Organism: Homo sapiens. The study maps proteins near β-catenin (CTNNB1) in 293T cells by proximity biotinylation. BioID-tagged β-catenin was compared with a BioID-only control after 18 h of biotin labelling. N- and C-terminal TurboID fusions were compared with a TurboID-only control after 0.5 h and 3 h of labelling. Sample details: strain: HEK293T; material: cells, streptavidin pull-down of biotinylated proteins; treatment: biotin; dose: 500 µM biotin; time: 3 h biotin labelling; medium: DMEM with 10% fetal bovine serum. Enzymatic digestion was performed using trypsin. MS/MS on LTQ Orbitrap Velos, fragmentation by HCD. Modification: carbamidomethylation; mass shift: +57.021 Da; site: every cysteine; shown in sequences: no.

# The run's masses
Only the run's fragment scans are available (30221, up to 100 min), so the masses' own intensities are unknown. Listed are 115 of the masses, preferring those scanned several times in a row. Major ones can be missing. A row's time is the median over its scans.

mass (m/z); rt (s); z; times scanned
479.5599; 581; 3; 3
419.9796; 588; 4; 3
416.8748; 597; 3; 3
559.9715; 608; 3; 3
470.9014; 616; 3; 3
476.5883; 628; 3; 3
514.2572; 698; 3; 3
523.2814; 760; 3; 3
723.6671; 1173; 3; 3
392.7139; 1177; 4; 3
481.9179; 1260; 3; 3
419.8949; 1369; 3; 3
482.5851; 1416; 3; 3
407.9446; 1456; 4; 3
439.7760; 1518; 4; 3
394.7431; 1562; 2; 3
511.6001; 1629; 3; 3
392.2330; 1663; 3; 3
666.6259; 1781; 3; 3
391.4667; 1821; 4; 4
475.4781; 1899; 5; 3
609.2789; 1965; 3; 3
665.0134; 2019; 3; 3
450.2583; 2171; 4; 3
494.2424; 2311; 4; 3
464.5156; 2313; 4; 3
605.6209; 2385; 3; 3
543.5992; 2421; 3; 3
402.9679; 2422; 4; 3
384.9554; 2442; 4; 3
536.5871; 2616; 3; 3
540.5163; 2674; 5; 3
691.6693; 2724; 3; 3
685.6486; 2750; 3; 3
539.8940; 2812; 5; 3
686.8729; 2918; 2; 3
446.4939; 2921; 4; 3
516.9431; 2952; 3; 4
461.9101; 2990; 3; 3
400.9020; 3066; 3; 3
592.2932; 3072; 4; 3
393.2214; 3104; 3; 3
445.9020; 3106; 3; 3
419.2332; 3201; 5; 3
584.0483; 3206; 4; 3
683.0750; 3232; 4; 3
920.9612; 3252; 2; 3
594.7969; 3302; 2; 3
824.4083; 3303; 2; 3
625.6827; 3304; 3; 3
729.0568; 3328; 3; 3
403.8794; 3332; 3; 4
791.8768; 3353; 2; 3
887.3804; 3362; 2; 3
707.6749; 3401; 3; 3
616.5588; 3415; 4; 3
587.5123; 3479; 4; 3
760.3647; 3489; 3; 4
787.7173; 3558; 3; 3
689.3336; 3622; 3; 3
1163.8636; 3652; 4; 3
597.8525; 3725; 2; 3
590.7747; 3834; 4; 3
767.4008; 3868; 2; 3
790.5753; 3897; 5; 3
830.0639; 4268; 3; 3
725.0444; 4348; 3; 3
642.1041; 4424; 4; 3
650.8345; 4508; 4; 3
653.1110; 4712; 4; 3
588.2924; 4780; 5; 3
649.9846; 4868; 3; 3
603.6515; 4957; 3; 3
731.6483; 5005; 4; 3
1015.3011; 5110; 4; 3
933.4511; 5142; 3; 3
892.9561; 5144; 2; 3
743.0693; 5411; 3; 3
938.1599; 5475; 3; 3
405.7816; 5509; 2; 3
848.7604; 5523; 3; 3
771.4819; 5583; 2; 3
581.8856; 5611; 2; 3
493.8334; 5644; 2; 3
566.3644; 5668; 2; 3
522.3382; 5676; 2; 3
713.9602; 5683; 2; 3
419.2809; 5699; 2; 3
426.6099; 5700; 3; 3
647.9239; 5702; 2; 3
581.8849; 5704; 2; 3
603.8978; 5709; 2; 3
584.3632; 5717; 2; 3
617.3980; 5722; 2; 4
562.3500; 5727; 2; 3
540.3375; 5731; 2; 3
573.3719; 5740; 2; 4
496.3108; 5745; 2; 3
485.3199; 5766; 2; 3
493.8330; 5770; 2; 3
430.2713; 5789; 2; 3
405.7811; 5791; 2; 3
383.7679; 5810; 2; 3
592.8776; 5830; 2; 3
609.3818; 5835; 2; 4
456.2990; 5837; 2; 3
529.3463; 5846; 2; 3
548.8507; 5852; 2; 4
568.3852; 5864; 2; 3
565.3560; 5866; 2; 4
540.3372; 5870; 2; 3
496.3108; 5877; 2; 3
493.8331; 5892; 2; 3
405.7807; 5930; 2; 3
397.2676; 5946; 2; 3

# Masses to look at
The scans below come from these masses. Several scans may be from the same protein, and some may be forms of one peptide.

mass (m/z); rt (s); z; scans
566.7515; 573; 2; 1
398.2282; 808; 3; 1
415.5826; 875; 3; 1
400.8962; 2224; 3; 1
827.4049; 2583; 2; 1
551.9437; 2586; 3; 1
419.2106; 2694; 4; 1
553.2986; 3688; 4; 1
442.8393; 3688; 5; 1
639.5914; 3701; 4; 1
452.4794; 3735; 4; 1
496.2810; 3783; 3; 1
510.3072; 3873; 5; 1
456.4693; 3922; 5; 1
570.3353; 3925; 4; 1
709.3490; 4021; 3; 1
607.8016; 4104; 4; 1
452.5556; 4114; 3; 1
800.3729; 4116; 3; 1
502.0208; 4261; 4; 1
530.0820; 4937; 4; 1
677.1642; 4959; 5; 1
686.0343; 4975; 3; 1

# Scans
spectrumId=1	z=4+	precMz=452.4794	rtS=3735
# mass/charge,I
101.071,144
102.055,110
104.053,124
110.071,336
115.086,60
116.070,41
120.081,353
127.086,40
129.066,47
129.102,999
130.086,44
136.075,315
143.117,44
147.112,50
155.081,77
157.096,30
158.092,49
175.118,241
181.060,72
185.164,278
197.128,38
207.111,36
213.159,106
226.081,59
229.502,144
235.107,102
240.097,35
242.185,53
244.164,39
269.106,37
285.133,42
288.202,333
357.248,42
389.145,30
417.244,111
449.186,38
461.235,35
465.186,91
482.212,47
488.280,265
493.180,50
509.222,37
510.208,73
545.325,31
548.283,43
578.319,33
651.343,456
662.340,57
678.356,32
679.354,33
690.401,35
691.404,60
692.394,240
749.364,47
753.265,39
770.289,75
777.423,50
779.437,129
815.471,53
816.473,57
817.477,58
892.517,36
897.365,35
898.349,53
Ion assignments:
101.071 → a1
102.055 → imm(E)
104.053 → imm(M)
110.071 → imm(H)
120.081 → imm(F)
136.075 → imm(Y)
158.092 → y1-NH3
175.118 → y1
207.111 → internal YA-CO
226.081 → b2-NH3
235.107 → internal YA
242.185 → internal LK
269.106 → internal HM
285.133 → internal FH
288.202 → y2
389.145 → internal MEQ
417.244 → y3
449.186 → b7-H2O^2
488.280 → y4
509.222 → b4-H2O
510.208 → b4-NH3
651.343 → y5
770.289 → b6-NH3
779.437 → y6
892.517 → y7
897.365 → b7-H2O
898.349 → b7-NH3
Potential peptides:
1. QNFHMEQLKYAELR (prob. 0.99)
Probable co-eluting peptide: AQIHDLVLVGGSTRIPK (4+), giving y1 147.112, y2 244.164, y3 357.248, b6 678.356, b7 777.423, y8 815.471

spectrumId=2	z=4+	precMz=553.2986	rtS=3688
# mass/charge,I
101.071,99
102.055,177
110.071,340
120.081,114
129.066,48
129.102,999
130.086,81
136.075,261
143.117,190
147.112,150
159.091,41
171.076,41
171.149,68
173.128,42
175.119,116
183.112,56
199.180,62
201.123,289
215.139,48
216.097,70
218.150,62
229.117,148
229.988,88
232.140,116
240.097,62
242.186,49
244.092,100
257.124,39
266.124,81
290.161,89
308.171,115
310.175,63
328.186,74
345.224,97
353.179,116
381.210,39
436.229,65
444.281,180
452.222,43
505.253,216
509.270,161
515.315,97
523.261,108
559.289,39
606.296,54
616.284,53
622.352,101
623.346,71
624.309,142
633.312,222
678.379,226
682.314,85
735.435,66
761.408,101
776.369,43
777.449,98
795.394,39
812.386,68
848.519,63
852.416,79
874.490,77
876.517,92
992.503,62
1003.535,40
Ion assignments:
101.071 → imm(Q)
102.055 → imm(E)
110.071 → imm(H)
143.117 → a2
175.119 → y1
232.140 → y2
290.161 → b3-H2O
308.171 → b3
345.224 → y3
381.210 → y6^2
436.229 → b4
505.253 → y4
523.261 → b5
559.289 → y9^2
606.296 → b6-H2O
616.284 → y5-NH3
624.309 → b6
633.312 → y5
761.408 → y6
852.416 → b8
874.490 → y7
1003.535 → y8
Potential peptides:
1. GIHQSTIDLKNELKQCIGR (prob. 0.99)

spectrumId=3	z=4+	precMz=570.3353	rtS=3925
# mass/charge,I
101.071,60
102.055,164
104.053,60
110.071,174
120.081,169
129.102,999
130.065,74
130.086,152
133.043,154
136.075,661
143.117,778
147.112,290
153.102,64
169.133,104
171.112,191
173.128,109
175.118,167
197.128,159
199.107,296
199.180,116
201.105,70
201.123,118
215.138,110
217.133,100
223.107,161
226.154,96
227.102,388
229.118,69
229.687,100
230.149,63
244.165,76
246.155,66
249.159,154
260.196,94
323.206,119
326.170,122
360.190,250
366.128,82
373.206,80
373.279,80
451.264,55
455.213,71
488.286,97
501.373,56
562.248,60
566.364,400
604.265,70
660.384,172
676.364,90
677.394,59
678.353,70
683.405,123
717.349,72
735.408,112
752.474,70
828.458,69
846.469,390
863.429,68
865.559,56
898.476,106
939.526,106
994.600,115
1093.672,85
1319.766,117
Ion assignments:
102.055 → imm(E)
110.071 → imm(H)
129.102 → y1-H2O
130.086 → y1-NH3
136.075 → imm(Y)
143.117 → a2
147.112 → y1
153.102 → b2-H2O
171.112 → b2
230.149 → a3
260.196 → y2
326.170 → internal PEV
360.190 → internal PVY
373.279 → y3
455.213 → internal PEVE
488.286 → internal KPVY
501.373 → y4
660.384 → y11^2
683.405 → b7
752.474 → y6
828.458 → b8-H2O
846.469 → b8
865.559 → y7
994.600 → y8
1093.672 → y9
1319.766 → y11
Potential peptides:
1. GISTKPVYIPEVELNHKLIK (prob. 0.99)

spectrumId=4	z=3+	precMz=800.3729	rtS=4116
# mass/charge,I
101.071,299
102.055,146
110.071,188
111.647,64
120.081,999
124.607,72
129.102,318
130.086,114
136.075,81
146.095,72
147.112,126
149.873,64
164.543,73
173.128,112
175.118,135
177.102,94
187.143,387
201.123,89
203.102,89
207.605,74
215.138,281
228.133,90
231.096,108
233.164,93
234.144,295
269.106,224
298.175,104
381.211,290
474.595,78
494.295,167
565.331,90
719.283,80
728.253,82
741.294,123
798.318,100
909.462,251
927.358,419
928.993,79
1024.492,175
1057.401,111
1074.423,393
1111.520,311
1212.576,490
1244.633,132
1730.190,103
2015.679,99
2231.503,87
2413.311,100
Ion assignments:
101.071 → imm(Q)
102.055 → imm(E)
110.071 → imm(H)
120.081 → imm(F)
129.102 → y1-H2O
130.086 → y1-NH3
147.112 → y1
187.143 → internal IT-CO
203.102 → internal ET-CO
215.138 → internal IT
231.096 → internal ET
234.144 → y2
269.106 → b2
381.211 → y3
494.295 → y4
565.331 → y5
741.294 → b6
798.318 → b7
909.462 → y8
927.358 → b8
1024.492 → y9
1057.401 → b9-NH3
1074.423 → b9
1111.520 → y10
1212.576 → y11
Potential peptides:
1. MHETNQGEFITSDSQEALFSK (prob. 0.90)

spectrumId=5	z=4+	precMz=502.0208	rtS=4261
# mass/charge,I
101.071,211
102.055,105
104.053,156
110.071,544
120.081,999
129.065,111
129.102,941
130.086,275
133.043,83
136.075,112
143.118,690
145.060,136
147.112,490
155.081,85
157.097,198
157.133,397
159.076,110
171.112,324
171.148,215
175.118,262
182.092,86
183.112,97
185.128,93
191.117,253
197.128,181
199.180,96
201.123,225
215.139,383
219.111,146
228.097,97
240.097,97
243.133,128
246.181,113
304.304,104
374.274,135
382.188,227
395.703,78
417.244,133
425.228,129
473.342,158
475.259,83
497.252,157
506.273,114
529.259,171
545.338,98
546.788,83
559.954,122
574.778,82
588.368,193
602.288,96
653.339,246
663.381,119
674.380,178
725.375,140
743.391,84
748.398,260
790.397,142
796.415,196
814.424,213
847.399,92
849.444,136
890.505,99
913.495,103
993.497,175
Ion assignments:
104.053 → imm(M)
110.071 → imm(H)
120.081 → imm(F)
129.102 → y1-H2O
130.086 → y1-NH3
133.043 → imm(C(cam))
143.118 → internal AV-CO
145.060 → internal GS
147.112 → y1
157.097 → internal VG
171.112 → internal AV
197.128 → internal LT-H2O
215.139 → internal LT
246.181 → y2
374.274 → y3
382.188 → b3
425.228 → y7^2
473.342 → y4
497.252 → y9^2
529.259 → b4
546.788 → y10^2
588.368 → y5
725.375 → b6-H2O
743.391 → b6
748.398 → y6
796.415 → b7-H2O
814.424 → b7
849.444 → y7
913.495 → b8
993.497 → y9
Potential peptides:
1. MLHFLTAVVGSTCDVKVK (prob. 0.99)

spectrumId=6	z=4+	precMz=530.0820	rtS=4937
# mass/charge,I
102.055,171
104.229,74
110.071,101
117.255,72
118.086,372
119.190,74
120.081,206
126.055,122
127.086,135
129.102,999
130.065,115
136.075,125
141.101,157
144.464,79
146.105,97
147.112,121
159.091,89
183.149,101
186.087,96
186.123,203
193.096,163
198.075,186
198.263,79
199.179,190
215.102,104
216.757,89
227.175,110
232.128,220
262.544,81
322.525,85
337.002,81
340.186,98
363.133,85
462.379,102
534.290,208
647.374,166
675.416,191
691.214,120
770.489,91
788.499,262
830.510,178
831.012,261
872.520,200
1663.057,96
Ion assignments:
102.055 → imm(E)
118.086 → y1
120.081 → imm(F)
215.102 → y2-NH3
232.128 → y2
340.186 → internal PLE
534.290 → internal PPPLE
647.374 → internal PPPLEL
675.416 → b6
770.489 → b7-H2O
788.499 → b7
830.510 → b15^2
831.012 → b15^2 iso1
Potential peptides:
1. KFTLGKIPLKPPPLELLNV (prob. 0.90)

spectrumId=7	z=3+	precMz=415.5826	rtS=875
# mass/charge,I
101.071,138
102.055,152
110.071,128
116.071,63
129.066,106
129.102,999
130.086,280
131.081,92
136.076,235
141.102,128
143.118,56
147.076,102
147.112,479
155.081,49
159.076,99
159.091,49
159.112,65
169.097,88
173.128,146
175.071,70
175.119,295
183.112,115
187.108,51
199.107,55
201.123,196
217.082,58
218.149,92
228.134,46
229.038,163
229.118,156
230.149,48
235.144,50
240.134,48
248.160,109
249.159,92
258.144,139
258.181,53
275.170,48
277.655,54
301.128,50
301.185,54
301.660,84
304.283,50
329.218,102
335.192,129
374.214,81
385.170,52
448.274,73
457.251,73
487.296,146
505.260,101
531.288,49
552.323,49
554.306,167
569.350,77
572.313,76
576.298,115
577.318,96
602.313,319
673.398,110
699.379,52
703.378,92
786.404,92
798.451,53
Ion assignments:
102.055 → imm(E)
116.071 → y2-NH3^2
129.102 → y1-H2O
130.086 → y1-NH3
147.112 → y1
169.097 → b2-NH3
230.149 → y2-H2O
248.160 → y2
335.192 → y3
448.274 → y4
552.323 → b5-NH3
569.350 → b5
577.318 → y5
Potential peptides:
1. GKRINVELSTK (prob. 0.99)

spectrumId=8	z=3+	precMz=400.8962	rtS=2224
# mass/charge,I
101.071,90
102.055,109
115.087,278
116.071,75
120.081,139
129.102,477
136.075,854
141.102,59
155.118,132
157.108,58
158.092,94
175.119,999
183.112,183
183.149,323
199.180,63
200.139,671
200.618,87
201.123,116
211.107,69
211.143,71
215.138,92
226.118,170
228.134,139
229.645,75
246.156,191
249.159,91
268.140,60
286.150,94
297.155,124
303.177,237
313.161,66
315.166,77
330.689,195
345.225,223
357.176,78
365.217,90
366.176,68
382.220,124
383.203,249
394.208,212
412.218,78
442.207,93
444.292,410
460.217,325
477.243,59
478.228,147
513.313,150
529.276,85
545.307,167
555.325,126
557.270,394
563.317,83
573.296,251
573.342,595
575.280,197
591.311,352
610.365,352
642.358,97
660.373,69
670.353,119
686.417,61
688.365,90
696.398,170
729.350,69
Ion assignments:
101.071 → imm(Q)
102.055 → a1
136.075 → imm(Y)
157.108 → y1-H2O
158.092 → y1-NH3
175.119 → y1
200.618 → y3^2
286.150 → y2-NH3
297.155 → b3-H2O
303.177 → y2
315.166 → b3
382.220 → y3-H2O
383.203 → y3-NH3
460.217 → b4-H2O
478.228 → b4
513.313 → y4
563.317 → a5
573.296 → b5-H2O
591.311 → b5
610.365 → y5
660.373 → a6
670.353 → b6-H2O
688.365 → b6
Potential peptides:
1. EGKYIPLPQR (prob. 0.99)

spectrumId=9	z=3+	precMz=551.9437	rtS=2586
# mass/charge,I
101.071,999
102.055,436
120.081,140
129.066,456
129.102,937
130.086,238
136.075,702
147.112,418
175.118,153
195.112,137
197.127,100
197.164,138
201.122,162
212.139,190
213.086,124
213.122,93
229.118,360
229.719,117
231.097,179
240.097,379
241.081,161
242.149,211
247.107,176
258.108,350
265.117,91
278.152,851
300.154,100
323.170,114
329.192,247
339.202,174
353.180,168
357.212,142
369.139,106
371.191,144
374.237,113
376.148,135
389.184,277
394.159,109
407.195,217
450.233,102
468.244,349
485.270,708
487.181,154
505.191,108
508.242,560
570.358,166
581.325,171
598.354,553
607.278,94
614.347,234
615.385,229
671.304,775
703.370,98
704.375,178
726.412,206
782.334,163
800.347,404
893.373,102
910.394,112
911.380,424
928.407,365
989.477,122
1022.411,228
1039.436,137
Ion assignments:
101.071 → imm(Q)
102.055 → imm(E)
129.102 → y1-H2O
130.086 → y1-NH3
136.075 → imm(Y)
147.112 → y1
201.122 → internal VE-CO
213.086 → internal TE-H2O
229.118 → internal VE
231.097 → internal TE
240.097 → internal EQ-H2O
242.149 → internal QL
247.107 → internal YT-H2O
258.108 → internal EQ
265.117 → internal YT
278.152 → y2
339.202 → b3-H2O
353.180 → internal EQL-H2O
357.212 → b3
371.191 → internal EQL
376.148 → internal EYT-H2O
389.184 → y3-H2O
394.159 → internal EYT
407.195 → y3
468.244 → b4-NH3
485.270 → b4
508.242 → y4
570.358 → a5
581.325 → b5-NH3
598.354 → b5
671.304 → y5
726.412 → b6
782.334 → y6-H2O
800.347 → y6
910.394 → y7-H2O
911.380 → y7-NH3
928.407 → y7
1039.436 → y8-NH3
Potential peptides:
1. KVEQLQQEYTEMK (prob. 0.99)

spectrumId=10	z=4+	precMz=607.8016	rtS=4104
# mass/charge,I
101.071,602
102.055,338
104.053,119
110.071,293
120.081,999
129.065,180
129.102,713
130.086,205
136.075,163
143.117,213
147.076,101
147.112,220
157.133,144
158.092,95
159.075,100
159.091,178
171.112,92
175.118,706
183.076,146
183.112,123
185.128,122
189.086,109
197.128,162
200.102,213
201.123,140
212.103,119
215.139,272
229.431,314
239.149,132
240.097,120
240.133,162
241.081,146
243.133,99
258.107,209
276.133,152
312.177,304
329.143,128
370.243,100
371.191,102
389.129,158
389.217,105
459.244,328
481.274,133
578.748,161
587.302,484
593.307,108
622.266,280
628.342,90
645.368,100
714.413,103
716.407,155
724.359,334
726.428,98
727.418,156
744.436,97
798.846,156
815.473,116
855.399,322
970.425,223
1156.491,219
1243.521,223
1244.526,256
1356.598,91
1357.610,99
Ion assignments:
101.071 → a1
102.055 → imm(E)
104.053 → imm(M)
110.071 → imm(H)
120.081 → b2-H2O^2
143.117 → internal VA-CO
158.092 → y1-NH3
171.112 → internal VA
175.118 → y1
183.112 → internal LS-H2O
200.102 → internal AQ
201.123 → internal LS
215.139 → internal EL-CO
239.149 → b2-H2O
240.097 → internal QE-H2O
240.133 → b2-NH3
243.133 → internal EL
258.107 → internal QE
276.133 → internal FQ
312.177 → y2
329.143 → internal AQE
370.243 → b3
371.191 → internal QEL
389.129 → internal SGED
389.217 → internal IFQ
459.244 → y3
578.748 → y9^2
587.302 → y4
622.266 → y10^2
628.342 → b5-NH3
645.368 → b5
724.359 → y5
726.428 → b6-H2O
744.436 → b6
798.846 → y13-NH3^2
815.473 → b7
855.399 → y6
970.425 → y7
1156.491 → y9
1243.521 → y10
1244.526 → y10 iso1
1356.598 → y11
1357.610 → y11 iso1
Potential peptides:
1. QKIFQVAQELSGEDMHQFHR (prob. 0.99)

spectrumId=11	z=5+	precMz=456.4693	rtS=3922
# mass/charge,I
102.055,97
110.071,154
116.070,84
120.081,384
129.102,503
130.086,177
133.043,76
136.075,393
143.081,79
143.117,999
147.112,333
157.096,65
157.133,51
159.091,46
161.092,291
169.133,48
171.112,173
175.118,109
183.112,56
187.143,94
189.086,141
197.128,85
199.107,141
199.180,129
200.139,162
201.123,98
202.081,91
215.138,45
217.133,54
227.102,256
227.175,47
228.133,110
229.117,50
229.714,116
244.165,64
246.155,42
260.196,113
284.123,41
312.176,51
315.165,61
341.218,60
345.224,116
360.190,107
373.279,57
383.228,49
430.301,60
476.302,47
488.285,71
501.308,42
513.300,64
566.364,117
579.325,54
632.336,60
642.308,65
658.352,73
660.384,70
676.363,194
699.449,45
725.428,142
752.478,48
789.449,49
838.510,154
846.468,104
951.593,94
Same neutral mass as scan 3, at another charge and at about the same time. Recurring here: scan 3's b2, b8, y1, y2, y3, y6 and y11^2.
Ion assignments:
102.055 → imm(E)
110.071 → imm(H)
129.102 → y1-H2O
130.086 → y1-NH3
136.075 → imm(Y)
143.117 → a2
147.112 → y1
171.112 → b2
187.143 → y3^2
260.196 → y2
360.190 → internal PVY
373.279 → y3
488.285 → internal KPVY
660.384 → y11^2
752.478 → y6
789.449 → y13-H2O^2
846.468 → b8
Potential peptides:
1. GISTKPVYIPEVELNHKLIK (prob. 0.90)

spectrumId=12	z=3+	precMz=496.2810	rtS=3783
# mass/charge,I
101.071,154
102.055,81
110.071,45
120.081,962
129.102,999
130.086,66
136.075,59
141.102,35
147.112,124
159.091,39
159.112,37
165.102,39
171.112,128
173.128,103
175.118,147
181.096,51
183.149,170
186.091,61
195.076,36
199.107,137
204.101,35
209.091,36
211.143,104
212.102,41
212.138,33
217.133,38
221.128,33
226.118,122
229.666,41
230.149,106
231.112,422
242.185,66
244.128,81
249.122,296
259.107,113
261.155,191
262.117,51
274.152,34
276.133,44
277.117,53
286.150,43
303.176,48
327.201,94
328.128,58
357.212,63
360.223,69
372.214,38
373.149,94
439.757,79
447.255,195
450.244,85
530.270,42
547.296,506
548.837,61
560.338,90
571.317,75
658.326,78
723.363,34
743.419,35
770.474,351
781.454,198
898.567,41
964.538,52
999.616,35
Ion assignments:
102.055 → a1
120.081 → imm(F)
129.102 → y1-H2O
130.086 → y1-NH3
147.112 → y1
244.128 → y2-NH3
249.122 → a2
259.107 → b2-H2O
261.155 → y2
277.117 → b2
327.201 → internal PTK
360.223 → y3
373.149 → b3-H2O
447.255 → y4
548.837 → y10^2
560.338 → y5
770.474 → y7
898.567 → y8
999.616 → y9
Potential peptides:
1. EFNPTKPLLSVNK (prob. 0.99)
Probable co-eluting peptide: LKDPEKGPVPTFQPFQR (4+), giving y1 175.118, b2 242.185, y2 303.176, b3 357.212, y3 450.244, y4 547.296, b9 964.538

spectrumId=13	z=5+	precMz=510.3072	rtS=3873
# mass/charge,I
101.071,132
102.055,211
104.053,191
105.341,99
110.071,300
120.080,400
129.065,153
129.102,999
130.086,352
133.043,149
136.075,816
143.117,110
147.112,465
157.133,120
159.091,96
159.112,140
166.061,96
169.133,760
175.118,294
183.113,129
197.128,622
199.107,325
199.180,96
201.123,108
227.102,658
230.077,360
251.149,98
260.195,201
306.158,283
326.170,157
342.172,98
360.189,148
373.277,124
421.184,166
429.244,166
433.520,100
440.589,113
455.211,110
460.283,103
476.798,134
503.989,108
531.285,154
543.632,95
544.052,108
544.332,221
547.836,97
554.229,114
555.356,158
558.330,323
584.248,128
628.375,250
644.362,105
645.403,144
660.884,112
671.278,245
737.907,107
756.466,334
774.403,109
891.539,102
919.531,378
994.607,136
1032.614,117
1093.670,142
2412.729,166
Relative to scan 3, the neutral mass is about 269.19 Da heavier. Shared peaks include scan 3's y1, y2, y3, y8 and y9.
Ion assignments:
102.055 → imm(E)
110.071 → imm(H)
129.102 → y1-H2O
130.086 → y1-NH3
136.075 → imm(Y)
147.112 → y1
260.195 → y2
326.170 → internal PEV
360.189 → internal PVY
373.277 → y3
440.589 → y11^3
455.211 → internal PEVE
476.798 → b9^2
558.330 → b10^2
628.375 → b6
756.466 → b7
994.607 → y8
1093.670 → y9
Potential peptides:
1. LRGISTKPVYIPEVELNHKLIK (prob. 0.90)

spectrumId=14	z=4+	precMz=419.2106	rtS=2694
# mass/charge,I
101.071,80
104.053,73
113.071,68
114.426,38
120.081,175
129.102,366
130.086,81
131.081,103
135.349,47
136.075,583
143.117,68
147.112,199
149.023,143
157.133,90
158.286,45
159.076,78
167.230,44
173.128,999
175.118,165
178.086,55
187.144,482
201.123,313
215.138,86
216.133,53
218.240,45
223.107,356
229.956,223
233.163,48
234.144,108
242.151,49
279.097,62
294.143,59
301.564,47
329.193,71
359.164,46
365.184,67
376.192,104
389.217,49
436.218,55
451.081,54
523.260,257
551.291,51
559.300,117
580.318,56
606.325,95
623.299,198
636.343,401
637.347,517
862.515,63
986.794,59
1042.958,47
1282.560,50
Ion assignments:
104.053 → imm(M)
129.102 → y1-H2O
130.086 → y1-NH3
131.081 → a2
136.075 → imm(Y)
147.112 → y1
159.076 → b2
216.133 → y2-H2O
234.144 → y2
242.151 → internal AVA
294.143 → a3
365.184 → y3
389.217 → internal PYK
436.218 → y4
606.325 → y6
862.515 → y8
Potential peptides:
1. ASYDDPYKKAVAMSK (prob. 0.99)

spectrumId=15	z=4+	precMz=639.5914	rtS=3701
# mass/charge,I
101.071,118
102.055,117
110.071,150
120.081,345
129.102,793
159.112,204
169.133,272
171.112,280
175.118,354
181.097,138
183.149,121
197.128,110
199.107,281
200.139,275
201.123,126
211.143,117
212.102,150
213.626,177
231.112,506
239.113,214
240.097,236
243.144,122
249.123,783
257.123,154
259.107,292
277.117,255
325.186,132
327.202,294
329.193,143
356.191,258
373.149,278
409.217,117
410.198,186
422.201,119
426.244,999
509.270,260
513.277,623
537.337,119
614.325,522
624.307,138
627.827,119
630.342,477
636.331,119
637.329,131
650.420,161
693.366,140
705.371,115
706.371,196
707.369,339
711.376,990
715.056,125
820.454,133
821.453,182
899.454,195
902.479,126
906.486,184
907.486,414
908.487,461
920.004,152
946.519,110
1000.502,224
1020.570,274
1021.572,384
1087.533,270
Ion assignments:
102.055 → a1
120.081 → imm(F)
171.112 → internal PT-CO
175.118 → y1
181.097 → internal PT-H2O
183.149 → internal PL-CO
199.107 → internal PT
201.123 → internal LS
211.143 → internal PL
212.102 → internal NP
213.626 → y4^2
243.144 → internal NK
249.123 → a2
259.107 → b2-H2O
277.117 → b2
327.202 → internal PTK
329.193 → y3
356.191 → y7^2
373.149 → b3-H2O
409.217 → y4-NH3
426.244 → y4
513.277 → y5
537.337 → internal PTKPL
614.325 → y6
650.420 → internal PTKPLL
693.366 → y7-H2O
711.376 → y7
899.454 → y9
920.004 → y18^2
1000.502 → y10
1087.533 → y11
Potential peptides:
1. EFNPTKPLLSVNKSTSTPTSPGPR (prob. 0.90)

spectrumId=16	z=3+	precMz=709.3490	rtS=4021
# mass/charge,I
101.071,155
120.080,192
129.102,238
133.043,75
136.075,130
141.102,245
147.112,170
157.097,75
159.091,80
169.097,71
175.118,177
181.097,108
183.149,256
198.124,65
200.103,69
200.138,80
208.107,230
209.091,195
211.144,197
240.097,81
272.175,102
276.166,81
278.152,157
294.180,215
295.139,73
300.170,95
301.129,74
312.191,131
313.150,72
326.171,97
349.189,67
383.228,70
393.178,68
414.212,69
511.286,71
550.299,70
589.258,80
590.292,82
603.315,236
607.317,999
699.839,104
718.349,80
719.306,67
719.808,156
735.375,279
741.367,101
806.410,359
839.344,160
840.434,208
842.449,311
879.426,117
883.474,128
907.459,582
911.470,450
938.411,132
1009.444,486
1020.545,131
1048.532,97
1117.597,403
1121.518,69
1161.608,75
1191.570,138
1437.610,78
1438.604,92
Ion assignments:
101.071 → imm(Q)
136.075 → imm(Y)
141.102 → internal AP-CO
169.097 → internal AP
175.118 → y1
183.149 → internal PL-CO
200.103 → internal AQ
211.144 → internal PL
294.180 → internal PLT-H2O
312.191 → internal PLT
383.228 → internal APLT
511.286 → internal PLTAQ
550.299 → y10-H2O^2
590.292 → y5-NH3
607.317 → y5
718.349 → y6-NH3
735.375 → y6
741.367 → b7-H3PO4
806.410 → y7
839.344 → b7
840.434 → b8-H3PO4
907.459 → y8
911.470 → b9-H3PO4
938.411 → b8
1009.444 → b9
1020.545 → y9
1117.597 → y10
Potential peptides:
1. S[Phospho]PPRASYVAPLTAQPATYR (prob. 0.85)
2. SPPRAS[Phospho]YVAPLTAQPATYR (prob. 0.05)
Same sequence; the site is what is uncertain.

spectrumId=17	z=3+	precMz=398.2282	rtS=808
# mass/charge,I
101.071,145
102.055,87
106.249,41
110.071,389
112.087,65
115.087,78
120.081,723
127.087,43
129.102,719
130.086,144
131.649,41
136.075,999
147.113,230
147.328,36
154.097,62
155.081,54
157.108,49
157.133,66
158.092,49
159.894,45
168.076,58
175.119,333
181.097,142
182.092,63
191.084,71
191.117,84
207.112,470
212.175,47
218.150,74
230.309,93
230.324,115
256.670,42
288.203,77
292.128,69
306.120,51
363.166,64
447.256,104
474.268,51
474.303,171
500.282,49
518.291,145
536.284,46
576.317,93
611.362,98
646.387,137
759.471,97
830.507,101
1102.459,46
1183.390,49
Ion assignments:
101.071 → imm(Q)
129.102 → y1-H2O
130.086 → y1-NH3
136.075 → imm(Y)
147.113 → y1
207.112 → a2
218.150 → y2
363.166 → b3
447.256 → y4
500.282 → y5-H2O
518.291 → y5
646.387 → y6
759.471 → y7
830.507 → y8
Potential peptides:
1. AYQALKATQAK (prob. 0.99)

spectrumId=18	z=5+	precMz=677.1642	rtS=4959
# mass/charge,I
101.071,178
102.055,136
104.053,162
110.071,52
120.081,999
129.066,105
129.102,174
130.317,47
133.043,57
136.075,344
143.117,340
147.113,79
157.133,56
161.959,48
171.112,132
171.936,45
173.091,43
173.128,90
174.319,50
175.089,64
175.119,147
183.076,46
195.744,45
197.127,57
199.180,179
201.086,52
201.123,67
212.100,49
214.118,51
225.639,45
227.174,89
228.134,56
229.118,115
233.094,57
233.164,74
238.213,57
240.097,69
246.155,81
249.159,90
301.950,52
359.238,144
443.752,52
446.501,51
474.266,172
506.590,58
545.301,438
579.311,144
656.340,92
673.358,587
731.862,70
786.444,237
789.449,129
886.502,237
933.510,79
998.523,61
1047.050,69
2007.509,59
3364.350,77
Ion assignments:
101.071 → imm(Q)
102.055 → imm(E)
110.071 → imm(H)
120.081 → imm(F)
133.043 → imm(C(cam))
136.075 → imm(Y)
143.117 → a2
171.112 → b2
173.128 → internal TV-CO
175.119 → y1
201.123 → internal TV
214.118 → internal NV
229.118 → internal VE
246.155 → y2
359.238 → y3
474.266 → y4
545.301 → y5
656.340 → y6-NH3
673.358 → y6
786.444 → y7
933.510 → y8
1047.050 → b18^2
Potential peptides:
1. AVYQARPQLHKNTVLCNVVEQFLQADLAR (prob. 0.90)

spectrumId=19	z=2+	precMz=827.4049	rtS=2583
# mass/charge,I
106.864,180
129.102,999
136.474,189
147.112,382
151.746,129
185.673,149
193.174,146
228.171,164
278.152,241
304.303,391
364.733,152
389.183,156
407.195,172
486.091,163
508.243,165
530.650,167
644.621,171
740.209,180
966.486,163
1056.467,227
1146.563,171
The same neutral mass as scan 9, at another charge and at about the same time. Shared peaks include scan 9's y1, y2, y3 and y4.
Ion assignments:
129.102 → y1-H2O
147.112 → y1
228.171 → b2
278.152 → y2
389.183 → y3-H2O
407.195 → y3
508.243 → y4
966.486 → b8-NH3
1056.467 → y8
1146.563 → b9
Potential peptides:
1. KVEQLQQEYTEMK (prob. 0.90)

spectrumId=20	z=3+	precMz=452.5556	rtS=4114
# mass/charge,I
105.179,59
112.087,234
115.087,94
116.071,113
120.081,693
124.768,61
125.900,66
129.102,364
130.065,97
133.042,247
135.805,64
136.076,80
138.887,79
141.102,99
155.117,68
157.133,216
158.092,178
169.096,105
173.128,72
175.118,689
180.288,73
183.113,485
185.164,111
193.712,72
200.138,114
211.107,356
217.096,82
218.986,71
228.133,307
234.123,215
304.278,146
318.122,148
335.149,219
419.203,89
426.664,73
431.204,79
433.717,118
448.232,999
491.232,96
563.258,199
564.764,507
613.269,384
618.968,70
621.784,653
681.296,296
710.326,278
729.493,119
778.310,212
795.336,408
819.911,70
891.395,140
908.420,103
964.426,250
Ion assignments:
112.087 → imm(R-NH3)
120.081 → imm(F)
133.042 → imm(C(cam))
158.092 → y1-NH3
175.118 → y1
200.138 → a2
211.107 → b2-NH3
228.133 → b2
318.122 → y2-NH3
335.149 → y2
419.203 → internal FDR
431.204 → y3-NH3
433.717 → y6^2
448.232 → y3
491.232 → y7^2
563.258 → y4
564.764 → y8^2
613.269 → y9-NH3^2
621.784 → y9^2
710.326 → y5
891.395 → b7-NH3
908.420 → b7
964.426 → y7-NH3
Potential peptides:
1. LNFDRFDICR (prob. 0.99)

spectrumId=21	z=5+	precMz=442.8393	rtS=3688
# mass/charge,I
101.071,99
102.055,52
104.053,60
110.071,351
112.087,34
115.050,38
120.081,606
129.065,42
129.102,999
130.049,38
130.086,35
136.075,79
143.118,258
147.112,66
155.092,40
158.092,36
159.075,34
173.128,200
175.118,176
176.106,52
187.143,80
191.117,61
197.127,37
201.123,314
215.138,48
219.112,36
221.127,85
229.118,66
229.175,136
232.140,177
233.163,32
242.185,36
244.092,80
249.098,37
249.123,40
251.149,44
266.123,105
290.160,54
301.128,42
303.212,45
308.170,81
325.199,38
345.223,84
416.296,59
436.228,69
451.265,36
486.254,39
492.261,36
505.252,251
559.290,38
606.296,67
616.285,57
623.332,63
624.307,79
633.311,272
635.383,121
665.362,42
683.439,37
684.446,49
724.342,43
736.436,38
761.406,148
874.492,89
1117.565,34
Same neutral mass as scan 2, at another charge and at about the same time. The peaks in common include scan 2's y1, y2, y3, y4, y5, y6, y7 and y9^2.
Ion assignments:
101.071 → imm(Q)
102.055 → imm(E)
110.071 → imm(H)
112.087 → imm(R-NH3)
143.118 → a2
158.092 → y1-NH3
175.118 → y1
232.140 → y2
290.160 → b3-H2O
308.170 → b3
345.223 → y3
436.228 → b4
505.252 → y4
559.290 → y9^2
606.296 → b6-H2O
616.285 → y5-NH3
623.332 → y10^2
624.307 → b6
633.311 → y5
761.406 → y6
874.492 → y7
1117.565 → y9
Potential peptides:
1. GIHQSTIDLKNELKQCIGR (prob. 0.99)

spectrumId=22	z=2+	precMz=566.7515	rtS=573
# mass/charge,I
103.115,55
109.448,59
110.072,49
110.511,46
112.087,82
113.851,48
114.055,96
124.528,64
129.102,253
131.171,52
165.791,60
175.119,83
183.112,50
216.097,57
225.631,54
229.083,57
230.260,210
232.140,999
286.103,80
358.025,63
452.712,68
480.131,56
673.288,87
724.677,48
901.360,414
Ion assignments:
112.087 → imm(R-NH3)
114.055 → b1
175.119 → y1
229.083 → b2
232.140 → y2
286.103 → b3
452.712 → y9^2
901.360 → b9
Potential peptides:
1. [Acetyl]-ADGGSERADGR (prob. 0.99)

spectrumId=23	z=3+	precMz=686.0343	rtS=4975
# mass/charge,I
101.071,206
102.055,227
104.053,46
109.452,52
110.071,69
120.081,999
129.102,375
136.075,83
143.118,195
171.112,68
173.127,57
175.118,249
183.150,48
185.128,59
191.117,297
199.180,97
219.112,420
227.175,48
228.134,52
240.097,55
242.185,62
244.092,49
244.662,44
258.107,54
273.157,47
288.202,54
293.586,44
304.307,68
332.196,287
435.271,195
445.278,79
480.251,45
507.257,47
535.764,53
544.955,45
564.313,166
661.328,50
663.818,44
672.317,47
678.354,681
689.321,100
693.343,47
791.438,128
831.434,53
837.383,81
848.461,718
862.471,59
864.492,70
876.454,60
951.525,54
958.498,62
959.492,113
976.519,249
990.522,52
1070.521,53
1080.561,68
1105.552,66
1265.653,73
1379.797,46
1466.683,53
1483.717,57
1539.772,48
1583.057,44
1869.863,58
Ion assignments:
101.071 → imm(Q)
102.055 → imm(E)
120.081 → imm(F)
143.118 → internal GI-CO
171.112 → internal GI
175.118 → y1
185.128 → internal AL
191.117 → a2
199.180 → internal LL-CO
219.112 → b2
227.175 → internal LL
228.134 → internal IN
240.097 → internal EQ-H2O
242.185 → internal LK
244.092 → internal NE
258.107 → internal EQ
273.157 → internal KGS
288.202 → y2
332.196 → b3
435.271 → y3
445.278 → b4
480.251 → y8-NH3^2
564.313 → y4
661.328 → y5-NH3
678.354 → y5
791.438 → y6
831.434 → y7-NH3
848.461 → y7
864.492 → b8
951.525 → b9
958.498 → y8-H2O
959.492 → y8-NH3
976.519 → y8
1080.561 → b10
1105.552 → y9
1265.653 → b12
1466.683 → y13-NH3
1483.717 → y13
Potential peptides:
1. FALLKGSFSEQGINEFLR (prob. 0.99)

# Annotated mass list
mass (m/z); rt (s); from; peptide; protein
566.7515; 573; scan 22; [Acetyl]-ADGGSERADGR; PSMD12
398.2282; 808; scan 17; AYQALKATQAK; RPL7L1
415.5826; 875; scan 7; GKRINVELSTK; RBM14
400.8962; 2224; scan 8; EGKYIPLPQR; ATXN2L
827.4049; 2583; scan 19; KVEQLQQEYTEMK; TRIM25
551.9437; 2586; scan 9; KVEQLQQEYTEMK; TRIM25
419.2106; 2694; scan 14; ASYDDPYKKAVAMSK; RBM14
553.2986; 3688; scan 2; GIHQSTIDLKNELKQCIGR; TRIM25
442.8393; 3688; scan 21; GIHQSTIDLKNELKQCIGR; TRIM25
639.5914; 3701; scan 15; EFNPTKPLLSVNKSTSTPTSPGPR; ATXN2L
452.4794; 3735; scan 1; QNFHMEQLKYAELR; SMARCC1
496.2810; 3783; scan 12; EFNPTKPLLSVNK; ATXN2L
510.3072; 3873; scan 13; LRGISTKPVYIPEVELNHKLIK; TRIM25
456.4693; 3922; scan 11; GISTKPVYIPEVELNHKLIK; TRIM25
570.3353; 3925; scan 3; GISTKPVYIPEVELNHKLIK; TRIM25
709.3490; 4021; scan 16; S[Phospho]PPRASYVAPLTAQPATYR (site uncertain); RBM14
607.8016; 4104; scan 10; QKIFQVAQELSGEDMHQFHR; TSNAX
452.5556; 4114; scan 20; LNFDRFDICR; BTAF1
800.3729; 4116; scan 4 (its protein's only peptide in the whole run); MHETNQGEFITSDSQEALFSK; MYSM1 (rests on one peptide)
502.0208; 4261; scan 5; MLHFLTAVVGSTCDVKVK; ATXN2L
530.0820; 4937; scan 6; KFTLGKIPLKPPPLELLNV; NUP42
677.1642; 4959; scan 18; AVYQARPQLHKNTVLCNVVEQFLQADLAR; TRIM25
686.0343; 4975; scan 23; FALLKGSFSEQGINEFLR; PDIA6

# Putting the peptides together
- Scans 2, 3, 9, 11, 13, 18, 19 and 21: 5 peptides of E3 ubiquitin/ISG15 ligase TRIM25 (TRIM25, Q14258). These scans cover residues 55-83, 237-249 and 314-354 of its 630 residues.
- Scans 5, 8, 12 and 15: 4 peptides of Ataxin-2-like protein (ATXN2L, Q8WWM7). These scans cover residues 123-140, 346-355 and 665-688 of its 1075 residues.
- Scans 7, 14 and 16: 3 peptides of RNA-binding protein 14 (RBM14, Q96PK6). These scans cover residues 139-149, 220-238 and 586-600 of its 669 residues.